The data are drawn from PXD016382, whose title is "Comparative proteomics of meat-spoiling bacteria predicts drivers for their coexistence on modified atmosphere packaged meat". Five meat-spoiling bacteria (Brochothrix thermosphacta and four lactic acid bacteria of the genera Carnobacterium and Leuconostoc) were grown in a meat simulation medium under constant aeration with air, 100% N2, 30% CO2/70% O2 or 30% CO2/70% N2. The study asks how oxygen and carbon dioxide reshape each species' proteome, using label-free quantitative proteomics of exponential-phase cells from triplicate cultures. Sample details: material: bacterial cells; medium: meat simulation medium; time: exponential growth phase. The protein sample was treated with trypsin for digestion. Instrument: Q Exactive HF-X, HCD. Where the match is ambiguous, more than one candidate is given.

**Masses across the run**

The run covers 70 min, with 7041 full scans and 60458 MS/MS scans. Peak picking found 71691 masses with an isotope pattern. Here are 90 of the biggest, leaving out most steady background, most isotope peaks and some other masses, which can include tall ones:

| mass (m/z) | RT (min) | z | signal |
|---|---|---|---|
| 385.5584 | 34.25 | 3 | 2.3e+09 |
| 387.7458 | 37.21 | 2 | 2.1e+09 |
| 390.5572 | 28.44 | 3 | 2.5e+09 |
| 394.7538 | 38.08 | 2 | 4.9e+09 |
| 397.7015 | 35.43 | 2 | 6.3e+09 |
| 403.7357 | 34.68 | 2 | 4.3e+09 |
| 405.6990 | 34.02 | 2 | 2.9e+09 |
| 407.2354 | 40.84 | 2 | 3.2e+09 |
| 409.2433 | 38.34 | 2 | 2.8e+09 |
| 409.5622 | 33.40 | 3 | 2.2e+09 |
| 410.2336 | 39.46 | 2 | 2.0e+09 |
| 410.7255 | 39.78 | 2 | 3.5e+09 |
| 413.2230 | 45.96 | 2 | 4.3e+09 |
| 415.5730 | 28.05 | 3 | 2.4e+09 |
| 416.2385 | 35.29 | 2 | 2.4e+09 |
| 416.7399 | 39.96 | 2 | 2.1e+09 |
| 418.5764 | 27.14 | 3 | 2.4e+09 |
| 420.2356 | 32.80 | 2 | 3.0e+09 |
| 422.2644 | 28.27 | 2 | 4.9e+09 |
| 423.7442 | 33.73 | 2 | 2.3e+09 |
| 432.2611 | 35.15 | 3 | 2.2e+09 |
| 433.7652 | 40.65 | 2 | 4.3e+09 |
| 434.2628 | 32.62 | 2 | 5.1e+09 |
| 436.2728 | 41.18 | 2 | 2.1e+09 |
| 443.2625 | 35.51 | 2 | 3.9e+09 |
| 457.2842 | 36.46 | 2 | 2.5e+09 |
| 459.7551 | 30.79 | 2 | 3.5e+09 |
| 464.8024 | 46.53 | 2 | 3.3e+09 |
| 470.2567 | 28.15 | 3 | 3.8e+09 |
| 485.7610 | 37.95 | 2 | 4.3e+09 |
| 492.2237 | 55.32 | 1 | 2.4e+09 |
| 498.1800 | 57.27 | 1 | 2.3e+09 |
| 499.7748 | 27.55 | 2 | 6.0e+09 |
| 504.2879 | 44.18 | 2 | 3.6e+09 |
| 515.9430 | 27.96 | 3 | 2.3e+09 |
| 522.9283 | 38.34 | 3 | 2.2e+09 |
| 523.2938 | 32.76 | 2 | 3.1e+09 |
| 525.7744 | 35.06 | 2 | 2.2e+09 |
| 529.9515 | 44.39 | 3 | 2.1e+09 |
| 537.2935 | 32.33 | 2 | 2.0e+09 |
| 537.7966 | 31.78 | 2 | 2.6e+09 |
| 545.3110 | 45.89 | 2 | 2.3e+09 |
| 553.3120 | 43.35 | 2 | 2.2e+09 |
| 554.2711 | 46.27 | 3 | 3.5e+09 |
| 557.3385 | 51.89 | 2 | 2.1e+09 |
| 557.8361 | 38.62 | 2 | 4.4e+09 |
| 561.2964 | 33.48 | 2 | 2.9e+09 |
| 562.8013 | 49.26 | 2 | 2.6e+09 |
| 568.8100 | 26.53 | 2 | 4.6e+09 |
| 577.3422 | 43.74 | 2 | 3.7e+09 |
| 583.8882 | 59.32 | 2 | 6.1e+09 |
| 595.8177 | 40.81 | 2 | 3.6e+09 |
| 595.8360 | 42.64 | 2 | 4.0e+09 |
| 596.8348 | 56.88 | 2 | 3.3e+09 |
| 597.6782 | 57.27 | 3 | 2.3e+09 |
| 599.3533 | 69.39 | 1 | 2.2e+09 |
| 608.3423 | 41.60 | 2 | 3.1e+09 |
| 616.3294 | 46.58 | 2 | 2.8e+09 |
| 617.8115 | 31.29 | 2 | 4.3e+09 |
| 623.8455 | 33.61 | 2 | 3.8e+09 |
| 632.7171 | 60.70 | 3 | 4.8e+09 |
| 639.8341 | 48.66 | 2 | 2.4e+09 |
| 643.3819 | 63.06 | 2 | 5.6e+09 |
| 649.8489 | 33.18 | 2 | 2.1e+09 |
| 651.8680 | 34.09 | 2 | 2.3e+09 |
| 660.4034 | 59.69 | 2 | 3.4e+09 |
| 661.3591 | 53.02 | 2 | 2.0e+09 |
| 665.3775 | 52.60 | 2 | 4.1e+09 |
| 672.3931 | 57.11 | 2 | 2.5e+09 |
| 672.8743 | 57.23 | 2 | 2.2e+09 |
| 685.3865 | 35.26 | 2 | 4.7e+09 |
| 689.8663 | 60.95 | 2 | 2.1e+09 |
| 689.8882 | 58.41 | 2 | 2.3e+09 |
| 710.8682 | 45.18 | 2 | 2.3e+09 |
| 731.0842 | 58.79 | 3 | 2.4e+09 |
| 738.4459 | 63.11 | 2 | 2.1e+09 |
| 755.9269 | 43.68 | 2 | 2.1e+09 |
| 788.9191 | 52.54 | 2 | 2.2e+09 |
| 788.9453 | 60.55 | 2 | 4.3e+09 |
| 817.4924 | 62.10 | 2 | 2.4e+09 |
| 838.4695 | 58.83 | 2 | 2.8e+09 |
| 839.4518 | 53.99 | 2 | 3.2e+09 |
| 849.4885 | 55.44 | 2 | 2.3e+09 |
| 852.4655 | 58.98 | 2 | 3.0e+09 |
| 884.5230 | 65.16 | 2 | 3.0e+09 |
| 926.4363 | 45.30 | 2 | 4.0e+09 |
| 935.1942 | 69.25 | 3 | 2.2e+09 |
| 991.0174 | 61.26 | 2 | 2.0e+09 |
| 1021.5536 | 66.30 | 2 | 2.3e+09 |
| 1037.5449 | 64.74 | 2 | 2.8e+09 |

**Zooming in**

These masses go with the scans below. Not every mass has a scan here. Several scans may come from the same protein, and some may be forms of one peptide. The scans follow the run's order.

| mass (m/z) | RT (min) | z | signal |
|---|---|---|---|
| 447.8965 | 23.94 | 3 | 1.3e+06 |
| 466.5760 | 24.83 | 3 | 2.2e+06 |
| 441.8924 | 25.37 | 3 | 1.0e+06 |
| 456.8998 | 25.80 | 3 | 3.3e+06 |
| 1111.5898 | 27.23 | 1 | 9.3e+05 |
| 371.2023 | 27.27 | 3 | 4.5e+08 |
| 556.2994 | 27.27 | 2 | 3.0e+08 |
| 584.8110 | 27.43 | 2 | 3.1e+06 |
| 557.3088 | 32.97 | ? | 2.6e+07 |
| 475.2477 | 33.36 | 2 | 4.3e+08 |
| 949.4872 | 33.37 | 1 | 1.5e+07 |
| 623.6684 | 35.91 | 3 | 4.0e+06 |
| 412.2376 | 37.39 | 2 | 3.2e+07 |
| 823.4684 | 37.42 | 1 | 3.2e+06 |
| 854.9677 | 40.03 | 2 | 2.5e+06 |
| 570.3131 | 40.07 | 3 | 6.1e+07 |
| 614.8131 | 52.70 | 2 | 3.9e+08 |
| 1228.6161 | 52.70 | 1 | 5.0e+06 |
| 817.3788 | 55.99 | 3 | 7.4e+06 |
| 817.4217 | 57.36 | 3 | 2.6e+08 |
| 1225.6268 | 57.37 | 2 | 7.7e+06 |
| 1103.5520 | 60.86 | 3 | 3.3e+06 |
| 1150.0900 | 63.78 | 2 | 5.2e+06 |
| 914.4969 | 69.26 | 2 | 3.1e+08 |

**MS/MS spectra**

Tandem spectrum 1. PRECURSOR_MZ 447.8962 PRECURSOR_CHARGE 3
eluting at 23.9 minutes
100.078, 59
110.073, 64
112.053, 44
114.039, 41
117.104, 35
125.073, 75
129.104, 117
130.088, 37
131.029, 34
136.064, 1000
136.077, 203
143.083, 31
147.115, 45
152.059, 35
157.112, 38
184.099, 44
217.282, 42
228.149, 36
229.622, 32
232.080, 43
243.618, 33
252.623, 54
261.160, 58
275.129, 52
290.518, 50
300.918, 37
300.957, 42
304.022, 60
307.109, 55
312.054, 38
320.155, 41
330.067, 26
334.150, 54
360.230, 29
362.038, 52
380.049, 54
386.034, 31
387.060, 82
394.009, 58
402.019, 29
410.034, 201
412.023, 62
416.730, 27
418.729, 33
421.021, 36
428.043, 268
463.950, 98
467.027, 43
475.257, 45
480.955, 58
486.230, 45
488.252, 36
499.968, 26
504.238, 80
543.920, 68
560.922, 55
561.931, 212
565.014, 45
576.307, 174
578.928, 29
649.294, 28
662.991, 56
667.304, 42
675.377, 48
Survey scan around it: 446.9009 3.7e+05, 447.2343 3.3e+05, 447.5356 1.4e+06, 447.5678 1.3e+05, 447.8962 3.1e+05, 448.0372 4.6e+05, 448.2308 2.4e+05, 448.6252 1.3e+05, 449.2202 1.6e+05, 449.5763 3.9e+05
Peak assignments:
- 147.12: y1 +K
- 261.16: y2 +N
- 360.23: y3 +V
- 475.26: y4 +N[Deamidated]
- 576.31: y5 +T
- 675.38: y6 +V
- 275.13: b2 +HH
- 504.24: b4 +QT
- 252.62: b4²⁺
- 667.30: b5 +Y
- 129.10: y1-H2O
- 130.09: y1-NH3
- 229.62: y4-NH3²⁺
- 486.23: b4-H2O
- 243.62: b4-H2O²⁺
- 649.29: b5-H2O
- 110.07: imm. H
- 136.08: imm. Y
Candidate: HHQTYVTN[Deamidated]VNK
Probability: 0.98

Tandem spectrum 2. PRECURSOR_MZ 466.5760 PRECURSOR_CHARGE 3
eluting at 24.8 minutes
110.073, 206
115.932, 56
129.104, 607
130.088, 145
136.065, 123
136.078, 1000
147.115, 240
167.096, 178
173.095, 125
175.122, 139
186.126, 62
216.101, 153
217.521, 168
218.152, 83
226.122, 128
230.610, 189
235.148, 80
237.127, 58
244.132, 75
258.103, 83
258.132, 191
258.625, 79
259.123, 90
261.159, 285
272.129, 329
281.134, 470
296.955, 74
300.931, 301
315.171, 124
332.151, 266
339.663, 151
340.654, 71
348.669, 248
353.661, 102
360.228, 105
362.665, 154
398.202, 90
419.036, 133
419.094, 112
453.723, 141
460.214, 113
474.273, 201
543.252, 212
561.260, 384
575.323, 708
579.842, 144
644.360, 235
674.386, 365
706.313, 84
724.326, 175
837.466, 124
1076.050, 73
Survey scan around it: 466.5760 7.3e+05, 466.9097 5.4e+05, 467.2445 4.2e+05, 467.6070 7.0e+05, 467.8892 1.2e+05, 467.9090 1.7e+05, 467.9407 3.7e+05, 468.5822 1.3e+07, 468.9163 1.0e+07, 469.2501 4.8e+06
Against scan 1, this peptide measures about 56.04 Da heavier. The peaks in common include scan 1's y1, y2 and y3.
Peak assignments:
- 147.12: y1 +K
- 261.16: y2 +N
- 360.23: y3 +V
- 474.27: y4 +N
- 575.32: y5 +T
- 674.39: y6 +V
- 837.47: y7 +Y
- 332.15: b2 +[Carbamidomethyl]-HH
- 460.21: b3 +Q
- 230.61: b3²⁺
- 561.26: b4 +T
- 281.13: b4²⁺
- 724.33: b5 +Y
- 362.67: b5²⁺
- 129.10: y1-H2O
- 130.09: y1-NH3
- 244.13: y2-NH3
- 543.25: b4-H2O
- 272.13: b4-H2O²⁺
- 706.31: b5-H2O
- 353.66: b5-H2O²⁺
- 453.72: b7-H2O²⁺
- 167.10: a1
- 216.10: internal TN
- 315.17: internal VTN
- 110.07: imm. H
- 136.08: imm. Y
Candidate: [Carbamidomethyl]-HHQTYVTNVNK
Probability: 0.65
Also possible: HH[Carbamidomethyl]QTYVTNVNK (0.05); something unlisted (0.30)

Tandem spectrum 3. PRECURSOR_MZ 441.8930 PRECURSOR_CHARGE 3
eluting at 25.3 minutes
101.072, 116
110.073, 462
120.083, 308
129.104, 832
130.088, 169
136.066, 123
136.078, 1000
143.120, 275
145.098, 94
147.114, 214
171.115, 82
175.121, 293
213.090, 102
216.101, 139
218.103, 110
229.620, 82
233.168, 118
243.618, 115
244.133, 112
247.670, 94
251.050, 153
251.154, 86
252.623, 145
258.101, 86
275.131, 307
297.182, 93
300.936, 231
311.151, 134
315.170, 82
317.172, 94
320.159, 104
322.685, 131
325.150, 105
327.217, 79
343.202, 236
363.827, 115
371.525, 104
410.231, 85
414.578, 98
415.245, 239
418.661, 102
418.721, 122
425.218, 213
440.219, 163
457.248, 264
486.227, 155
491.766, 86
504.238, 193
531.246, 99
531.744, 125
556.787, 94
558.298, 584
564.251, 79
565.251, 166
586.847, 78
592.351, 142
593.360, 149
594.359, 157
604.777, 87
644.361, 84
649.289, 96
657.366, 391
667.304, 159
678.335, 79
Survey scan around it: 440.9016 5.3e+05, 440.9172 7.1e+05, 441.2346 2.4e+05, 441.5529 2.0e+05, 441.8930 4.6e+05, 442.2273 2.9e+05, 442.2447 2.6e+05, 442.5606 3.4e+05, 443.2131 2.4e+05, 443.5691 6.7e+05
Compared with scan 1, this peptide measures about 18.01 Da lighter. Shared peaks include that scan's b2, b4, b4²⁺, b5 and y1. Moved by the same mass: that scan's y4 to 457.25, y5 to 558.30, y6 to 657.37.
Peak assignments:
- 147.11: y1 +K
- 244.13: y2 +N[Ammonia-loss]
- 343.20: y3 +V
- 457.25: y4 +N
- 558.30: y5 +T
- 657.37: y6 +V
- 275.13: b2 +HH
- 504.24: b4 +QT
- 252.62: b4²⁺
- 667.30: b5 +Y
- 129.10: y1-H2O
- 130.09: y1-NH3
- 440.22: y4-NH3
- 486.23: b4-H2O
- 243.62: b4-H2O²⁺
- 649.29: b5-H2O
- 325.15: b5-H2O²⁺
- 315.17: internal VTN
- 101.07: imm. Q
- 110.07: imm. H
- 136.08: imm. Y
Candidate: HHQTYVTNVN[Ammonia-loss]K
Probability: 0.60
Also possible: HHQTYVTN[Ammonia-loss]VNK (0.15); something unlisted (0.25)

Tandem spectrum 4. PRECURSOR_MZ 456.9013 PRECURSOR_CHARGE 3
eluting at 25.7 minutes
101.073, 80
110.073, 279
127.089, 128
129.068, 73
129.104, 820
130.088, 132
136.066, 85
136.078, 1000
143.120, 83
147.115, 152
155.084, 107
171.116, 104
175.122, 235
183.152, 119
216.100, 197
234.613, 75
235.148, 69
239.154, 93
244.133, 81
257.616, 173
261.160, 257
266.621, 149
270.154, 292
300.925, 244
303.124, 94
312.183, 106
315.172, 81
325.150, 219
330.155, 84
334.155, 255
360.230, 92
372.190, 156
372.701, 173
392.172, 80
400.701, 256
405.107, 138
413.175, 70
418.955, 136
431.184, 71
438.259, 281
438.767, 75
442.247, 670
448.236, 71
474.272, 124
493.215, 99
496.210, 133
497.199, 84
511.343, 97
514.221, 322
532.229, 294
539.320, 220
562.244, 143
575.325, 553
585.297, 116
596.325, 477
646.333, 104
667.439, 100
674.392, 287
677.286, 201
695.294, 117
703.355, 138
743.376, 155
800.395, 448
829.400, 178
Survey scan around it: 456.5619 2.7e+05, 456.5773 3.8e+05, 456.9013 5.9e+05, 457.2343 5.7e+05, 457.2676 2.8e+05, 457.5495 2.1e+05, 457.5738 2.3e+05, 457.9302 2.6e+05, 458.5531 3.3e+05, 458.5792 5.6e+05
Against scan 1, the neutral mass is about 27.02 Da heavier. Shared peaks include that scan's y1, y2 and y3.
Peak assignments:
- 147.12: y1 +K
- 261.16: y2 +N
- 360.23: y3 +V
- 474.27: y4 +N
- 575.33: y5 +T
- 674.39: y6 +V
- 303.12: b2 +[Formyl]-HH
- 431.18: b3 +Q
- 216.10: b3²⁺
- 532.23: b4 +T
- 266.62: b4²⁺
- 695.29: b5 +Y
- 129.10: y1-H2O
- 130.09: y1-NH3
- 244.13: y2-NH3
- 413.18: b3-H2O
- 514.22: b4-H2O
- 257.62: b4-H2O²⁺
- 677.29: b5-H2O
- 315.17: internal VTN
- 101.07: imm. Q
- 110.07: imm. H
- 136.08: imm. Y
Candidate: [Formyl]-HHQTYVTNVNK
Probability: 0.85
Also possible: something unlisted (0.15)

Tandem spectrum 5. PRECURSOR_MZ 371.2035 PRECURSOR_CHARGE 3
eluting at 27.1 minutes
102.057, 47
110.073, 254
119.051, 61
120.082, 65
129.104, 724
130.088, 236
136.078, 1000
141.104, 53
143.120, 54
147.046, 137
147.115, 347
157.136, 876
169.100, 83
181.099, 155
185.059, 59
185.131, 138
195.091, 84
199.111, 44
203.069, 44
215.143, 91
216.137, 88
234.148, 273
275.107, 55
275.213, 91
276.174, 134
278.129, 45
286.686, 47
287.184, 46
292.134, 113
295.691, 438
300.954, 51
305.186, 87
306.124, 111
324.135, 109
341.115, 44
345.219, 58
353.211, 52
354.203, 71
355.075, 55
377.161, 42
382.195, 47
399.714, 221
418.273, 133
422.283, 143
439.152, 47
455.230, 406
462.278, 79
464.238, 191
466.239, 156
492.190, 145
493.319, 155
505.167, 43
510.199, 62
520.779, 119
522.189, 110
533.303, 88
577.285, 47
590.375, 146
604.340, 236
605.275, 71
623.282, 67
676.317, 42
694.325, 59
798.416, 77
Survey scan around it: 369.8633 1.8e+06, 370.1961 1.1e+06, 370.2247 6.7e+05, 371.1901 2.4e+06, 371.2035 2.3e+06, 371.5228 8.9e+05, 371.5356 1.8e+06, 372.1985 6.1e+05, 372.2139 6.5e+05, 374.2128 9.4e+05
Peak assignments:
- 147.12: y1 +K
- 234.15: y2 +S
- 305.19: y3 +A
- 418.27: y4 +L
- 533.30: y5 +D
- 604.34: y6 +A
- 798.42: y8 +GH
- 399.71: y8²⁺
- 464.24: y9²⁺ +E
- 520.78: y10²⁺ +L
- 185.13: b2 +AL
- 694.33: b7
- 129.10: y1-H2O
- 130.09: y1-NH3
- 216.14: y2-H2O
- 455.23: y9-H2O²⁺
- 676.32: b7-H2O
- 157.14: a2
- 195.09: internal GH
- 306.12: internal EGH-H2O
- 324.14: internal EGH
- 102.06: imm. E
- 110.07: imm. H
Candidate: ALEGHADLASK
Probability: 0.99
Apparently also in the isolation window: YQDDPAFKK [z=3] - y2 275.21, b2 292.13, y3 422.28, y4 493.32, b4 522.19, y5 590.38

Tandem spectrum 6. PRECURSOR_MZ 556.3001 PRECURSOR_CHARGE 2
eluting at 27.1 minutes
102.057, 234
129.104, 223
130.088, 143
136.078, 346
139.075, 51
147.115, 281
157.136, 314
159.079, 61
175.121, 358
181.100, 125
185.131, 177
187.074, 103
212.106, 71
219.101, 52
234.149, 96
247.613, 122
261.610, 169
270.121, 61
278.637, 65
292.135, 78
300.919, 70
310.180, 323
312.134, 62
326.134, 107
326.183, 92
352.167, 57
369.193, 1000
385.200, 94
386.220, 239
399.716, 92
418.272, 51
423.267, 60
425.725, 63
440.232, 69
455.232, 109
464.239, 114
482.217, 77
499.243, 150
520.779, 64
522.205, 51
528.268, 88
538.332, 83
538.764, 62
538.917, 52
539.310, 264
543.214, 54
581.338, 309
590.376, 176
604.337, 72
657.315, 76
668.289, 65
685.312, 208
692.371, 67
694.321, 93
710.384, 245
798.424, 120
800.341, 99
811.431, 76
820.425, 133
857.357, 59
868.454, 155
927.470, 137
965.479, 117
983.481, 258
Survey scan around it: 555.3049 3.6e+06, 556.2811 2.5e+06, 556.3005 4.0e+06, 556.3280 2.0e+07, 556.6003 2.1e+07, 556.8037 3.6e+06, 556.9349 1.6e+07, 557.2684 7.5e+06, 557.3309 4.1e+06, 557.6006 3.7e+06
The same neutral mass as scan 5, in a different charge state and at about the same time. Recurring here: that scan's y1, y2, y4, y6, y8, y8²⁺, y9²⁺ and y10²⁺.
Peak assignments:
- 147.12: y1 +K
- 234.15: y2 +S
- 418.27: y4 +LA
- 604.34: y6 +AD
- 798.42: y8 +GH
- 399.72: y8²⁺
- 927.47: y9 +E
- 464.24: y9²⁺
- 520.78: y10²⁺ +L
- 185.13: b2 +AL
- 694.32: b7
- 965.48: b10 +LAS
- 129.10: y1-H2O
- 130.09: y1-NH3
- 455.23: y9-H2O²⁺
- 157.14: a2
- 102.06: imm. E
Candidate: ALEGHADLASK
Probability: 0.99

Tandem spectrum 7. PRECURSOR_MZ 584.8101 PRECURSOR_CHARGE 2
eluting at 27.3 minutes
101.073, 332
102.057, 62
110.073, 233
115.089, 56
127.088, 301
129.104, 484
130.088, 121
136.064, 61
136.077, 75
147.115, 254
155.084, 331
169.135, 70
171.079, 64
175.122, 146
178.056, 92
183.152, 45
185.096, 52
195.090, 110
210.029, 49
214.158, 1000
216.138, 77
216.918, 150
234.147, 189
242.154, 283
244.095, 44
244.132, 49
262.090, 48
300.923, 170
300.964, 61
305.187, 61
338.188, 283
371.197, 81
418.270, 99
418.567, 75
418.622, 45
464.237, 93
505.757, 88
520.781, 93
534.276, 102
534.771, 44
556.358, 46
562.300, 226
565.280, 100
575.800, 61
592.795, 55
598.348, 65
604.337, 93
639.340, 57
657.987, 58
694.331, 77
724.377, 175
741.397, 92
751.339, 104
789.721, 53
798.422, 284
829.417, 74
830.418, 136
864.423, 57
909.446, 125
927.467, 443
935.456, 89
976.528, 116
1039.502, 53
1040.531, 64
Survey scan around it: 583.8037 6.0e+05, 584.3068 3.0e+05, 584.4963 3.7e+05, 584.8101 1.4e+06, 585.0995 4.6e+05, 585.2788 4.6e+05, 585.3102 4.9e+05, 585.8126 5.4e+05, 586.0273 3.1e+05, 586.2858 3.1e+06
Against scan 5, the neutral mass is about 57.02 Da heavier. Shared peaks include scan 5's y1, y2, y3, y4, y6, y8, y9²⁺ and y10²⁺. Shifted by that mass: that scan's b2 to 242.15, b7 to 751.34.
Peak assignments:
- 147.12: y1 +K
- 234.15: y2 +S
- 305.19: y3 +A
- 418.27: y4 +L
- 604.34: y6 +AD
- 741.40: y7 +H
- 798.42: y8 +G
- 927.47: y9 +E
- 464.24: y9²⁺
- 520.78: y10²⁺ +L
- 242.15: b2 +[Carbamidomethyl]-AL
- 371.20: b3 +E
- 565.28: b5 +GH
- 751.34: b7 +AD
- 864.42: b8 +L
- 935.46: b9 +A
- 129.10: y1-H2O
- 130.09: y1-NH3
- 216.14: y2-H2O
- 724.38: y7-NH3
- 909.45: y9-H2O
- 101.07: a1
- 214.16: a2
- 575.80: p-H2O²⁺
- 195.09: internal GH
- 102.06: imm. E
- 110.07: imm. H
Candidate: [Carbamidomethyl]-ALEGHADLASK
Probability: 0.80
Also possible: something unlisted (0.20)

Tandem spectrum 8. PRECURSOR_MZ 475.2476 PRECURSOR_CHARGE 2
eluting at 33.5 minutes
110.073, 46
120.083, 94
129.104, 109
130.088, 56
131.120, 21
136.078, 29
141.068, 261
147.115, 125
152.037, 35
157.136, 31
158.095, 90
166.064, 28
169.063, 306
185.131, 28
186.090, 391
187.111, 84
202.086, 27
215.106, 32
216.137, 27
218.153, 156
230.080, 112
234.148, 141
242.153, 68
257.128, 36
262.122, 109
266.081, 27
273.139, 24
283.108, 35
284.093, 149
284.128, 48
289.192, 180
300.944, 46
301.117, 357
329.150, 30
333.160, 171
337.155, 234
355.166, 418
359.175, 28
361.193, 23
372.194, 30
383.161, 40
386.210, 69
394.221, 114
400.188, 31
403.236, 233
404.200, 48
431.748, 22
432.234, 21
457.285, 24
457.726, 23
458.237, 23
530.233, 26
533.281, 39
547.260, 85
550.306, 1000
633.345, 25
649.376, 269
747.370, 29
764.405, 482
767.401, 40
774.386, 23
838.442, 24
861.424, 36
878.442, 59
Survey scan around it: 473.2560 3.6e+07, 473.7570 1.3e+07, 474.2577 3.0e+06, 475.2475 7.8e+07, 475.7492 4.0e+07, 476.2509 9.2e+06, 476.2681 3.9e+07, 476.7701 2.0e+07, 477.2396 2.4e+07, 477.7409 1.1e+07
Peak assignments:
- 147.12: y1 +K
- 218.15: y2 +A
- 289.19: y3 +A
- 403.24: y4 +N
- 550.31: y5 +F
- 649.38: y6 +V
- 764.41: y7 +D
- 878.44: y8 +N
- 186.09: b2 +AN
- 301.12: b3 +D
- 400.19: b4 +V
- 547.26: b5 +F
- 129.10: y1-H2O
- 130.09: y1-NH3
- 386.21: y4-NH3
- 533.28: y5-NH3
- 861.42: y8-NH3
- 169.06: b2-NH3
- 283.11: b3-H2O
- 284.09: b3-NH3
- 383.16: b4-NH3
- 530.23: b5-NH3
- 158.10: a2
- 372.19: a4
- 187.11: internal DV-CO
- 202.09: internal ND-CO
- 215.11: internal DV
- 230.08: internal ND
- 257.13: internal NAA
- 262.12: internal FN
- 329.15: internal NDV
- 333.16: internal FNA
- 361.19: internal VFN
- 404.20: internal FNAA
- 120.08: imm. F
Candidate: ANDVFNAAK
Probability: 0.99

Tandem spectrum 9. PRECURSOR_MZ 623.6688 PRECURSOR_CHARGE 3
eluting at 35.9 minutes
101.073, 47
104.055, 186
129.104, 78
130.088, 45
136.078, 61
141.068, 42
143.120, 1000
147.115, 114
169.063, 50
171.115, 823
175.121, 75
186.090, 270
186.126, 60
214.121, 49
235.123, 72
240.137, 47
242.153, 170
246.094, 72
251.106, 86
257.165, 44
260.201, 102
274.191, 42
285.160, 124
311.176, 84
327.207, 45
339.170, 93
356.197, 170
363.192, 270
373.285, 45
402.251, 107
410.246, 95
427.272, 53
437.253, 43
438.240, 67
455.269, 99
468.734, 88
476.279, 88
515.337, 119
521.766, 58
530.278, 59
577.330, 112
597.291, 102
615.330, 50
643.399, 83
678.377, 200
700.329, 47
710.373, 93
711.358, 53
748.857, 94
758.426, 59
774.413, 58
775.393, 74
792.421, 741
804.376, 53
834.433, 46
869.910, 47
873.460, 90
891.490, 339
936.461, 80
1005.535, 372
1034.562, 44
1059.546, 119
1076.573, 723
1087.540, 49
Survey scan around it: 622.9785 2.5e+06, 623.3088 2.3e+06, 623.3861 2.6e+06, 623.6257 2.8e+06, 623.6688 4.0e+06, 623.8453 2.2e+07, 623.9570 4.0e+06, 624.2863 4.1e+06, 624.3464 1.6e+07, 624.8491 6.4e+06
Peak assignments: no ion series assigned
Candidate: none found

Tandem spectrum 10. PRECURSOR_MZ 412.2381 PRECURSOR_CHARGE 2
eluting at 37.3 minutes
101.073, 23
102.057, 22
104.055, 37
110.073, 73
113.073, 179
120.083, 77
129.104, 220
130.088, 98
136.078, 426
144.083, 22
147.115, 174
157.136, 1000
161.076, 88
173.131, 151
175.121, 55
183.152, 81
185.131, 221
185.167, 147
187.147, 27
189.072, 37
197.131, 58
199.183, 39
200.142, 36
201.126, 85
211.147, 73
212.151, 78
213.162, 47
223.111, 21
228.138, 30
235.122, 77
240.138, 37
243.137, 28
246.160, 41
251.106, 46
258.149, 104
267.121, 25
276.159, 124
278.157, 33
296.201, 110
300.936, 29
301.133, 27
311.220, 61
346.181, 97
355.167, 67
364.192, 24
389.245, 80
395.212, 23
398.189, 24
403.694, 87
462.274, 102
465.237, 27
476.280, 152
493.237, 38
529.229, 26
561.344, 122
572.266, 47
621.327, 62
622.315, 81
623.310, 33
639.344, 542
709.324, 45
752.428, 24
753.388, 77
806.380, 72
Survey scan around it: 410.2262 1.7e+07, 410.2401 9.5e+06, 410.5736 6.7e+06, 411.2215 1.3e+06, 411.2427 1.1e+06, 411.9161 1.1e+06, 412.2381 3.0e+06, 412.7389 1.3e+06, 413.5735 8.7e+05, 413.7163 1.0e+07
Peak assignments:
- 147.12: y1 +K
- 276.16: y2 +E
- 389.25: y3 +L
- 476.28: y4 +S
- 639.34: y5 +Y
- 752.43: y6 +I
- 185.13: b2 +AI
- 129.10: y1-H2O
- 130.09: y1-NH3
- 258.15: y2-H2O
- 621.33: y5-H2O
- 622.32: y5-NH3
- 157.14: a2
- 173.13: internal SL-CO
- 201.13: internal SL
- 223.11: internal YS-CO
- 243.14: internal LE
- 251.11: internal YS
- 346.18: internal IYS-H2O
- 364.19: internal IYS
- 493.24: internal YSLE
- 102.06: imm. E
- 136.08: imm. Y
Candidate: AIYSLEK
Probability: 0.98

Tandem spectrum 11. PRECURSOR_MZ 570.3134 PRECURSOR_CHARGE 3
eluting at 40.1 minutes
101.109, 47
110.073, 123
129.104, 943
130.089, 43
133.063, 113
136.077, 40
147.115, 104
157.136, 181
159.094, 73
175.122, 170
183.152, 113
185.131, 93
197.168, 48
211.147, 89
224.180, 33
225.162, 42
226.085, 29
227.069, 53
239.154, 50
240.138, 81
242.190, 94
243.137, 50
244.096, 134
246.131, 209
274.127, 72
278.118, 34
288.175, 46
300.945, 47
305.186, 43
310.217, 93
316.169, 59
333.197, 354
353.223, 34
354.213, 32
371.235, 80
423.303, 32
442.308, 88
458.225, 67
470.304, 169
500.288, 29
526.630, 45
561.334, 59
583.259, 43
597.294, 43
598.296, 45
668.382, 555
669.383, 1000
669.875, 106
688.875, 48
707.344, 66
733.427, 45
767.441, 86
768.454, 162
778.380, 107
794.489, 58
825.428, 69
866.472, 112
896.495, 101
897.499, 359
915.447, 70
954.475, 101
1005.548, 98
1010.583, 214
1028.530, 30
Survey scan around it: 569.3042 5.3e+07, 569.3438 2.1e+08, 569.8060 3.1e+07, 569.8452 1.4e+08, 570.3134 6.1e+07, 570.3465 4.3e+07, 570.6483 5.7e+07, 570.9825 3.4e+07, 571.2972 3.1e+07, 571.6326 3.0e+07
Peak assignments:
- 147.12: y1 +K
- 333.20: y2 +W
- 707.34: y6
- 778.38: y7 +A
- 915.45: y8 +H
- 458.23: y8²⁺
- 1028.53: y9 +I
- 733.43: y13²⁺
- 244.10: b2 +DQ
- 794.49: b7
- 688.88: b13²⁺
- 129.10: y1-H2O
- 130.09: y1-NH3
- 316.17: y2-NH3
- 226.09: b2-H2O
- 227.07: b2-NH3
- 101.11: imm. K
- 110.07: imm. H
- 159.09: imm. W
Candidate: DQKPLVIHATSADWK
Probability: 0.99
Apparently also in the isolation window: KLEVPAPIDR [z=2] - y1 175.12, b2 242.19, b3 371.24, b4 470.30, y4 500.29, y6 668.38, y8 896.50

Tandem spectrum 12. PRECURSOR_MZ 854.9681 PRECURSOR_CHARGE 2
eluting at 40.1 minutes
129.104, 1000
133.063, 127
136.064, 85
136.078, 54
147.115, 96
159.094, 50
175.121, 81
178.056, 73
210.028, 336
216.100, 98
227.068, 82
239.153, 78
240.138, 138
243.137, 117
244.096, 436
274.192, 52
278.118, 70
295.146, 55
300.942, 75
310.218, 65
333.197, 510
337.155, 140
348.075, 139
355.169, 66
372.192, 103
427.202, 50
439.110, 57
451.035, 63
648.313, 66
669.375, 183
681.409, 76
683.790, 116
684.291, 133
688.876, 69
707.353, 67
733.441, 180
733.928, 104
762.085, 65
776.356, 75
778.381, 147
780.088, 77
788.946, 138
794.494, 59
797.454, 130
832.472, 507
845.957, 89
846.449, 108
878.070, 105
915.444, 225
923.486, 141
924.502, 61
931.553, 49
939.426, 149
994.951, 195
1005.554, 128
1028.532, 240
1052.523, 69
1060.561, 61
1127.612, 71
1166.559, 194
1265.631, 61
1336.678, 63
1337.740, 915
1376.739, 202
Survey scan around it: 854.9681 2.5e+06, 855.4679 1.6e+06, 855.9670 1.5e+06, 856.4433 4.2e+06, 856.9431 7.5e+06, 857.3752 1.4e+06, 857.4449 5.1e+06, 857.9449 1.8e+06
Same neutral mass as scan 11, at another charge and at about the same time. Shared peaks include scan 11's b7, b13²⁺, y1, y2, y6, y7, y8 and y9.
Peak assignments:
- 147.12: y1 +K
- 333.20: y2 +W
- 707.35: y6
- 778.38: y7 +A
- 915.44: y8 +H
- 1028.53: y9 +I
- 1127.61: y10 +V
- 1337.74: y12 +PL
- 669.38: y12²⁺
- 797.45: y14²⁺ +QK
- 244.10: b2 +DQ
- 372.19: b3 +K
- 681.41: b6 +PLV
- 794.49: b7 +I
- 931.55: b8 +H
- 1376.74: b13
- 688.88: b13²⁺
- 129.10: y1-H2O
- 788.95: y14-NH3²⁺
- 227.07: b2-NH3
- 355.17: b3-NH3
- 216.10: a2
- 845.96: p-H2O²⁺
- 846.45: p-NH3²⁺
- 310.22: internal PLV
- 159.09: imm. W
Candidate: DQKPLVIHATSADWK
Probability: 0.99
Apparently also in the isolation window: NTGTAVNLYQSGDVDR [z=2] - y1 175.12, y8 939.43, y9 1052.52, y10 1166.56, y11 1265.63, y12 1336.68

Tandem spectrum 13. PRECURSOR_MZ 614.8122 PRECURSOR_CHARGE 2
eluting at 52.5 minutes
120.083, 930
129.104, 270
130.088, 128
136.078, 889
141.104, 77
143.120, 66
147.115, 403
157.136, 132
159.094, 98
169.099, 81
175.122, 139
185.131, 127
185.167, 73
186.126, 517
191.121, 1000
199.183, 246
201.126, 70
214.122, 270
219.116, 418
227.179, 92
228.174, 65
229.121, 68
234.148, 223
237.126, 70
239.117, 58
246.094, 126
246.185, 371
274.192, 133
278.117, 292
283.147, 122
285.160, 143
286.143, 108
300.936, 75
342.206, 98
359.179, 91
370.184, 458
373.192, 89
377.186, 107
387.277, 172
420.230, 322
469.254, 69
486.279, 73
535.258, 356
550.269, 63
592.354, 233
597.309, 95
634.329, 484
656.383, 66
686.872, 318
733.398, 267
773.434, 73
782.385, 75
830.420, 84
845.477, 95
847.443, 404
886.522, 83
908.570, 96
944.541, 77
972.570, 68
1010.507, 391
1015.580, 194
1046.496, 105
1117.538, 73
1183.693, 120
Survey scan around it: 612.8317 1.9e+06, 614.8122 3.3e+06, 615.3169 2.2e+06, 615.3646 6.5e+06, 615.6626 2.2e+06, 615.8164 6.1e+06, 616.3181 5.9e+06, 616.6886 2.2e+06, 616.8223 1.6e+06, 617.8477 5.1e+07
Peak assignments:
- 147.12: y1 +K
- 234.15: y2 +S
- 420.23: y3 +W
- 535.26: y4 +D
- 634.33: y5 +V
- 733.40: y6 +V
- 847.44: y7 +N
- 1010.51: y8 +Y
- 219.12: b2 +AF
- 129.10: y1-H2O
- 130.09: y1-NH3
- 830.42: y7-NH3
- 191.12: a2
- 186.13: internal NV-CO
- 214.12: internal NV
- 278.12: internal YN
- 377.19: internal YNV
- 120.08: imm. F
- 136.08: imm. Y
- 159.09: imm. W
Candidate: AFYNVVDWSK
Probability: 0.99

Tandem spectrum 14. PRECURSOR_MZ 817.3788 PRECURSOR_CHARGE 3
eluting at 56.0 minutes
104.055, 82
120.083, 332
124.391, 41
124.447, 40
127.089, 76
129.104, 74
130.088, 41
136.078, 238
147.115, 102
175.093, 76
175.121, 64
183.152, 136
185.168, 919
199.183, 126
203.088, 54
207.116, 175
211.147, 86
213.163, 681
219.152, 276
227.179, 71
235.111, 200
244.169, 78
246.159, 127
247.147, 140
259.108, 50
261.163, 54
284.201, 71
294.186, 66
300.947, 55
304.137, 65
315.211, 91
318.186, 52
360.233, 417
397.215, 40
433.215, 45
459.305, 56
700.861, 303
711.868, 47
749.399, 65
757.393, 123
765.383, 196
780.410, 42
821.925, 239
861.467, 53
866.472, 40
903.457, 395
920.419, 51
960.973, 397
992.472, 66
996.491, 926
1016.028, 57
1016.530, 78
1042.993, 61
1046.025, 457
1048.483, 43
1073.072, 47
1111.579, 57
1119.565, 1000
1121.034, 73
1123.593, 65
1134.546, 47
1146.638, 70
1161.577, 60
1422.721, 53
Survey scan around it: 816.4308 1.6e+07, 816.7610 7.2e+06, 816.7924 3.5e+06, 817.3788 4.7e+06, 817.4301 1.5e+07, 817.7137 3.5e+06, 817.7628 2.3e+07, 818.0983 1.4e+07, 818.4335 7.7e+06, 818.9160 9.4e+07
Peak assignments:
- 147.12: y1 +K
- 920.42: y8
- 1048.48: y9 +Q
- 1161.58: y10 +L
- 992.47: y17²⁺
- 1042.99: y18²⁺ +T
- 235.11: b2 +YA
- 129.10: y1-H2O
- 130.09: y1-NH3
- 207.12: a2
- 104.06: imm. M
- 120.08: imm. F
- 136.08: imm. Y
Candidate: YAMTGMQMDLFLQADHEGTYK
Probability: 0.90

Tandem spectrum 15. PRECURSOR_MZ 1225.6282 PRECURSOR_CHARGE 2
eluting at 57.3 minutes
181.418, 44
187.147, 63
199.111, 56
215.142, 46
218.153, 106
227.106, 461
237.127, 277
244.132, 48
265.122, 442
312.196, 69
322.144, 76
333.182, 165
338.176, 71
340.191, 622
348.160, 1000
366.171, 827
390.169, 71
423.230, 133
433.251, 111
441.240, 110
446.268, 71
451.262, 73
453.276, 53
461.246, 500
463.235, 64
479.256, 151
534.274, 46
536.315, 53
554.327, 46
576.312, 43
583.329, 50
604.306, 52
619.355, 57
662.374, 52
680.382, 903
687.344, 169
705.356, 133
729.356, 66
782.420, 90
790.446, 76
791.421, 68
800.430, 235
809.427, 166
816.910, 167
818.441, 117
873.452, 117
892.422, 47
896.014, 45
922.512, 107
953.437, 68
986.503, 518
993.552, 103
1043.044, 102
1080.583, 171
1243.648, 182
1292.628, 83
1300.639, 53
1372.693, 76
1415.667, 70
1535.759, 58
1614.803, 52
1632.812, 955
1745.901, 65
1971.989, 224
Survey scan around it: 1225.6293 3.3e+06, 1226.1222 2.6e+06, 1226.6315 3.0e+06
Peak assignments:
- 218.15: y2 +AK
- 333.18: y3 +D
- 446.27: y4 +I
- 583.33: y5 +H
- 680.38: y6 +P
- 809.43: y7 +E
- 922.51: y8 +L
- 993.55: y9 +A
- 1080.58: y10 +S
- 1243.65: y11 +Y
- 1372.69: y12 +E
- 1535.76: y13 +Y
- 1632.81: y14 +P
- 816.91: y14²⁺
- 1745.90: y15 +L
- 873.45: y15²⁺
- 1971.99: y17 +PE
- 986.50: y17²⁺
- 1043.04: y18²⁺ +L
- 265.12: b2 +TY
- 366.17: b3 +T
- 479.26: b4 +L
- 576.31: b5 +P
- 705.36: b6 +E
- 818.44: b7 +L
- 662.37: y6-H2O
- 791.42: y7-H2O
- 1614.80: y14-H2O
- 348.16: b3-H2O
- 461.25: b4-H2O
- 687.34: b6-H2O
- 800.43: b7-H2O
- 237.13: a2
- 338.18: a3
- 451.26: a4
- 790.45: a7
- 187.15: internal TL-CO
- 199.11: internal PE-CO
- 215.14: internal TL
- 227.11: internal PE
- 312.20: internal TLP
- 322.14: internal YSA
- 340.19: internal LPE
- 390.17: internal PYE
- 441.24: internal TLPE
- 453.28: internal LPEL
- 463.24: internal PHID
- 534.27: internal PHIDA
- 729.36: internal PELPYE
Candidate: TYTLPELPYEYSALEPHIDAK
Probability: 0.99

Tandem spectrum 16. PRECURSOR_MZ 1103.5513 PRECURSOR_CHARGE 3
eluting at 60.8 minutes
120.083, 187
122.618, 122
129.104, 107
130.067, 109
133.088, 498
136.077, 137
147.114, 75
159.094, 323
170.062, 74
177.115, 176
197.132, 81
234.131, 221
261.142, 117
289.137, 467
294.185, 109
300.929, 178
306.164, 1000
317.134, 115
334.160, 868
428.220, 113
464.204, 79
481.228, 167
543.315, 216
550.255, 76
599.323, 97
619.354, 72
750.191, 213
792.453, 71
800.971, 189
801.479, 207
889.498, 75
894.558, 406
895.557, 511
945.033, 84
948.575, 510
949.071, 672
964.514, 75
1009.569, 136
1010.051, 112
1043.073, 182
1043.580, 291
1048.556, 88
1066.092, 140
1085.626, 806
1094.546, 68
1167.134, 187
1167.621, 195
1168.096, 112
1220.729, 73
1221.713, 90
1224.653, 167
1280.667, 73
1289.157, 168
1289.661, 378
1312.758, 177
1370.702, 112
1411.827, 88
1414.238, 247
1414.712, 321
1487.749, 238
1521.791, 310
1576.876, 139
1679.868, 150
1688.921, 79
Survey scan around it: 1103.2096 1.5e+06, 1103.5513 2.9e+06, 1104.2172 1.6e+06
Peak assignments:
- 147.11: y1 +K
- 294.19: y2 +F
- 619.35: y5 +PVE
- 889.50: y7 +NR
- 1085.63: y9 +PV
- 543.32: y9²⁺
- 1312.76: y11 +NI
- 1411.83: y12 +V
- 1688.92: y14 +NY
- 945.03: y16²⁺ +TV
- 1009.57: y17²⁺ +E
- 1066.09: y18²⁺ +I
- 1167.13: y20²⁺ +SD
- 1224.65: y21²⁺ +D
- 1289.16: y22²⁺ +E
- 1370.70: y23²⁺ +Y
- 1487.75: y25²⁺ +FS
- 334.16: b2 +WF
- 481.23: b3 +F
- 129.10: y1-H2O
- 1280.67: y22-NH3²⁺
- 550.26: b4-H2O
- 306.16: a2
- 120.08: imm. F
- 136.08: imm. Y
- 159.09: imm. W
- 1289.66: y22²⁺ M+1
Candidate: WFFSYEDSDIETVNYVNIPVNRPVEFK as its M+1 isotope
Probability: 0.99

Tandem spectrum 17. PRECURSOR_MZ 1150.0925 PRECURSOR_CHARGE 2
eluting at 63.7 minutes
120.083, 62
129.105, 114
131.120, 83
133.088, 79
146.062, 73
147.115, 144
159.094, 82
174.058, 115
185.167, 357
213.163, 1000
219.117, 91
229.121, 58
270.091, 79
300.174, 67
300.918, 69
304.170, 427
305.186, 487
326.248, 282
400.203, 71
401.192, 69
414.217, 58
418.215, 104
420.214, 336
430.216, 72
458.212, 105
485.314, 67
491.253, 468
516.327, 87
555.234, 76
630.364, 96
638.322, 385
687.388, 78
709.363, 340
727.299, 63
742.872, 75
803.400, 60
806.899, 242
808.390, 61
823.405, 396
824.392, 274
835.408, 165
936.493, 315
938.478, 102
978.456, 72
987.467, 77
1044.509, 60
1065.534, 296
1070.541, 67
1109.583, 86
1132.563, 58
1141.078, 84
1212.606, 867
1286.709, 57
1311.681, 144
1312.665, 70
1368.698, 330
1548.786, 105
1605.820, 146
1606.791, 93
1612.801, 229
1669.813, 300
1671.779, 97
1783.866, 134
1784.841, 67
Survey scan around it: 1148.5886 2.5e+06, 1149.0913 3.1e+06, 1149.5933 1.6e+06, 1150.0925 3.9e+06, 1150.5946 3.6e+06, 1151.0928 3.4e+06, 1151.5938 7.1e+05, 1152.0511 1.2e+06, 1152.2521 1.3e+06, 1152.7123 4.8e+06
Peak assignments: no ion series assigned
Candidate: not identified

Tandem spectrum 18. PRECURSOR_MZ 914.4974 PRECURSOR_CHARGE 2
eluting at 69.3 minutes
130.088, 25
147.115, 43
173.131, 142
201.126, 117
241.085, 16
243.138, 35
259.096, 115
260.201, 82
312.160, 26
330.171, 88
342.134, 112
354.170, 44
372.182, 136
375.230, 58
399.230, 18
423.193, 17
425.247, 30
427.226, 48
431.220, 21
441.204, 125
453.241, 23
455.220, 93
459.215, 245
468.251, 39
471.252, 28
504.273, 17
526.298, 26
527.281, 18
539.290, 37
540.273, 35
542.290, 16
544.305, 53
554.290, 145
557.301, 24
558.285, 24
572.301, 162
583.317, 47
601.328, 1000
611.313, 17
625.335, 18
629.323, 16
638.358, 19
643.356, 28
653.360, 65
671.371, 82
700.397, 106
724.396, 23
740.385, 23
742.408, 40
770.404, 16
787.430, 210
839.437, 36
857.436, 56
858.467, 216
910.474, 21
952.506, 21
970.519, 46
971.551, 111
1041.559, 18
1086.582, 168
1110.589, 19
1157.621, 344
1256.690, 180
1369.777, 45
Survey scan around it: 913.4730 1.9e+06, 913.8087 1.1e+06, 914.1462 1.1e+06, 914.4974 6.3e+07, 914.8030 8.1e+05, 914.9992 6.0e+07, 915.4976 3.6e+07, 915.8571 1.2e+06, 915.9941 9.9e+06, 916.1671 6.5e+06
Peak assignments:
- 147.12: y1 +K
- 260.20: y2 +I
- 375.23: y3 +D
- 504.27: y4 +E
- 601.33: y5 +P
- 700.40: y6 +V
- 787.43: y7 +S
- 858.47: y8 +A
- 971.55: y9 +L
- 1086.58: y10 +D
- 1157.62: y11 +A
- 1256.69: y12 +V
- 1369.78: y13 +L
- 201.13: b2 +SI
- 330.17: b3 +E
- 459.22: b4 +E
- 572.30: b5 +L
- 671.37: b6 +V
- 742.41: b7 +A
- 857.44: b8 +D
- 970.52: b9 +L
- 1041.56: b10 +A
- 130.09: y1-NH3
- 583.32: y5-H2O
- 770.40: y7-NH3
- 312.16: b3-H2O
- 441.20: b4-H2O
- 554.29: b5-H2O
- 653.36: b6-H2O
- 724.40: b7-H2O
- 952.51: b9-H2O
- 1110.59: b11-H2O
- 173.13: a2
- 431.22: a4
- 544.31: a5
- 241.09: internal EE-H2O
- 243.14: internal IE
- 259.10: internal EE
- 342.13: internal PED
- 354.17: internal IEE-H2O
- 372.18: internal IEE
- 399.23: internal LVAD
- 455.22: internal PEDI
- 471.25: internal EELV
Candidate: SIEELVADLASVPEDIK
Probability: 0.99

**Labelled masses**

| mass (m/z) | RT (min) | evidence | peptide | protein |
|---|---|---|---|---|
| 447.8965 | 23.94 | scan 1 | HHQTYVTN[Deamidated]VNK | Superoxide dismutase (A0A291KH79) |
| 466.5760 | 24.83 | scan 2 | [Carbamidomethyl]-HHQTYVTNVNK (uncertain) | Superoxide dismutase (A0A291KH79), if the peptide is right |
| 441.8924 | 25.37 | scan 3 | HHQTYVTNVN[Ammonia-loss]K (uncertain) | Superoxide dismutase (A0A291KH79), if the peptide is right |
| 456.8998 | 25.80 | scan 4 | [Formyl]-HHQTYVTNVNK | Superoxide dismutase (A0A291KH79) |
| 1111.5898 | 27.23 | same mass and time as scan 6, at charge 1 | ALEGHADLASK | Superoxide dismutase (A0A291KH79) |
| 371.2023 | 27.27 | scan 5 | ALEGHADLASK | Superoxide dismutase (A0A291KH79) |
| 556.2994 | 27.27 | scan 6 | ALEGHADLASK | Superoxide dismutase (A0A291KH79) |
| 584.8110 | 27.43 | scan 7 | [Carbamidomethyl]-ALEGHADLASK (uncertain) | Superoxide dismutase (A0A291KH79), if the peptide is right |
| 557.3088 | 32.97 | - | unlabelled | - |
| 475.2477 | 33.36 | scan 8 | ANDVFNAAK | Superoxide dismutase (A0A291KH79) |
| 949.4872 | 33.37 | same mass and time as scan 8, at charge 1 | ANDVFNAAK | Superoxide dismutase (A0A291KH79) |
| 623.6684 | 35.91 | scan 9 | unlabelled | - |
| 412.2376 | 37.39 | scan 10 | AIYSLEK | qoxA |
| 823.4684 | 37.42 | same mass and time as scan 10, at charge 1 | AIYSLEK | qoxA |
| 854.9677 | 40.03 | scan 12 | DQKPLVIHATSADWK | qoxA |
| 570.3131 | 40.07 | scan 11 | DQKPLVIHATSADWK | qoxA |
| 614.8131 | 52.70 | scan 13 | AFYNVVDWSK | Superoxide dismutase (A0A291KH79) |
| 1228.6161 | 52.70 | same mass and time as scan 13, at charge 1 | AFYNVVDWSK | Superoxide dismutase (A0A291KH79) |
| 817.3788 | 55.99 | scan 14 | YAMTGMQMDLFLQADHEGTYK | qoxA |
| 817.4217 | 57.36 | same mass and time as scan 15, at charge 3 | TYTLPELPYEYSALEPHIDAK | Superoxide dismutase (A0A291KH79) |
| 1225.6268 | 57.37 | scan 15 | TYTLPELPYEYSALEPHIDAK | Superoxide dismutase (A0A291KH79) |
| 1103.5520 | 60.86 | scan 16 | WFFSYEDSDIETVNYVNIPVNRPVEFK as its M+1 isotope | qoxA |
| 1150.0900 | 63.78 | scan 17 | unlabelled | - |
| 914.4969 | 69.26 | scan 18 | SIEELVADLASVPEDIK | Superoxide dismutase (A0A291KH79) |

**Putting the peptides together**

- Scans 1, 4, 5, 6, 8, 13, 15 and 18: 6 peptides of Superoxide dismutase (CNY62_09125, A0A291KH79). These scans cover residues 3-23, 32-70 and 185-203 of its 203 residues. Scans 2, 3 and 7 may belong here too.
- Scans 10, 11, 12, 14 and 16: 4 peptides of Quinol oxidase subunit 2 (qoxA, A0A1D2L6J8). These scans cover residues 109-115, 122-163 and 183-203 of its 336 residues.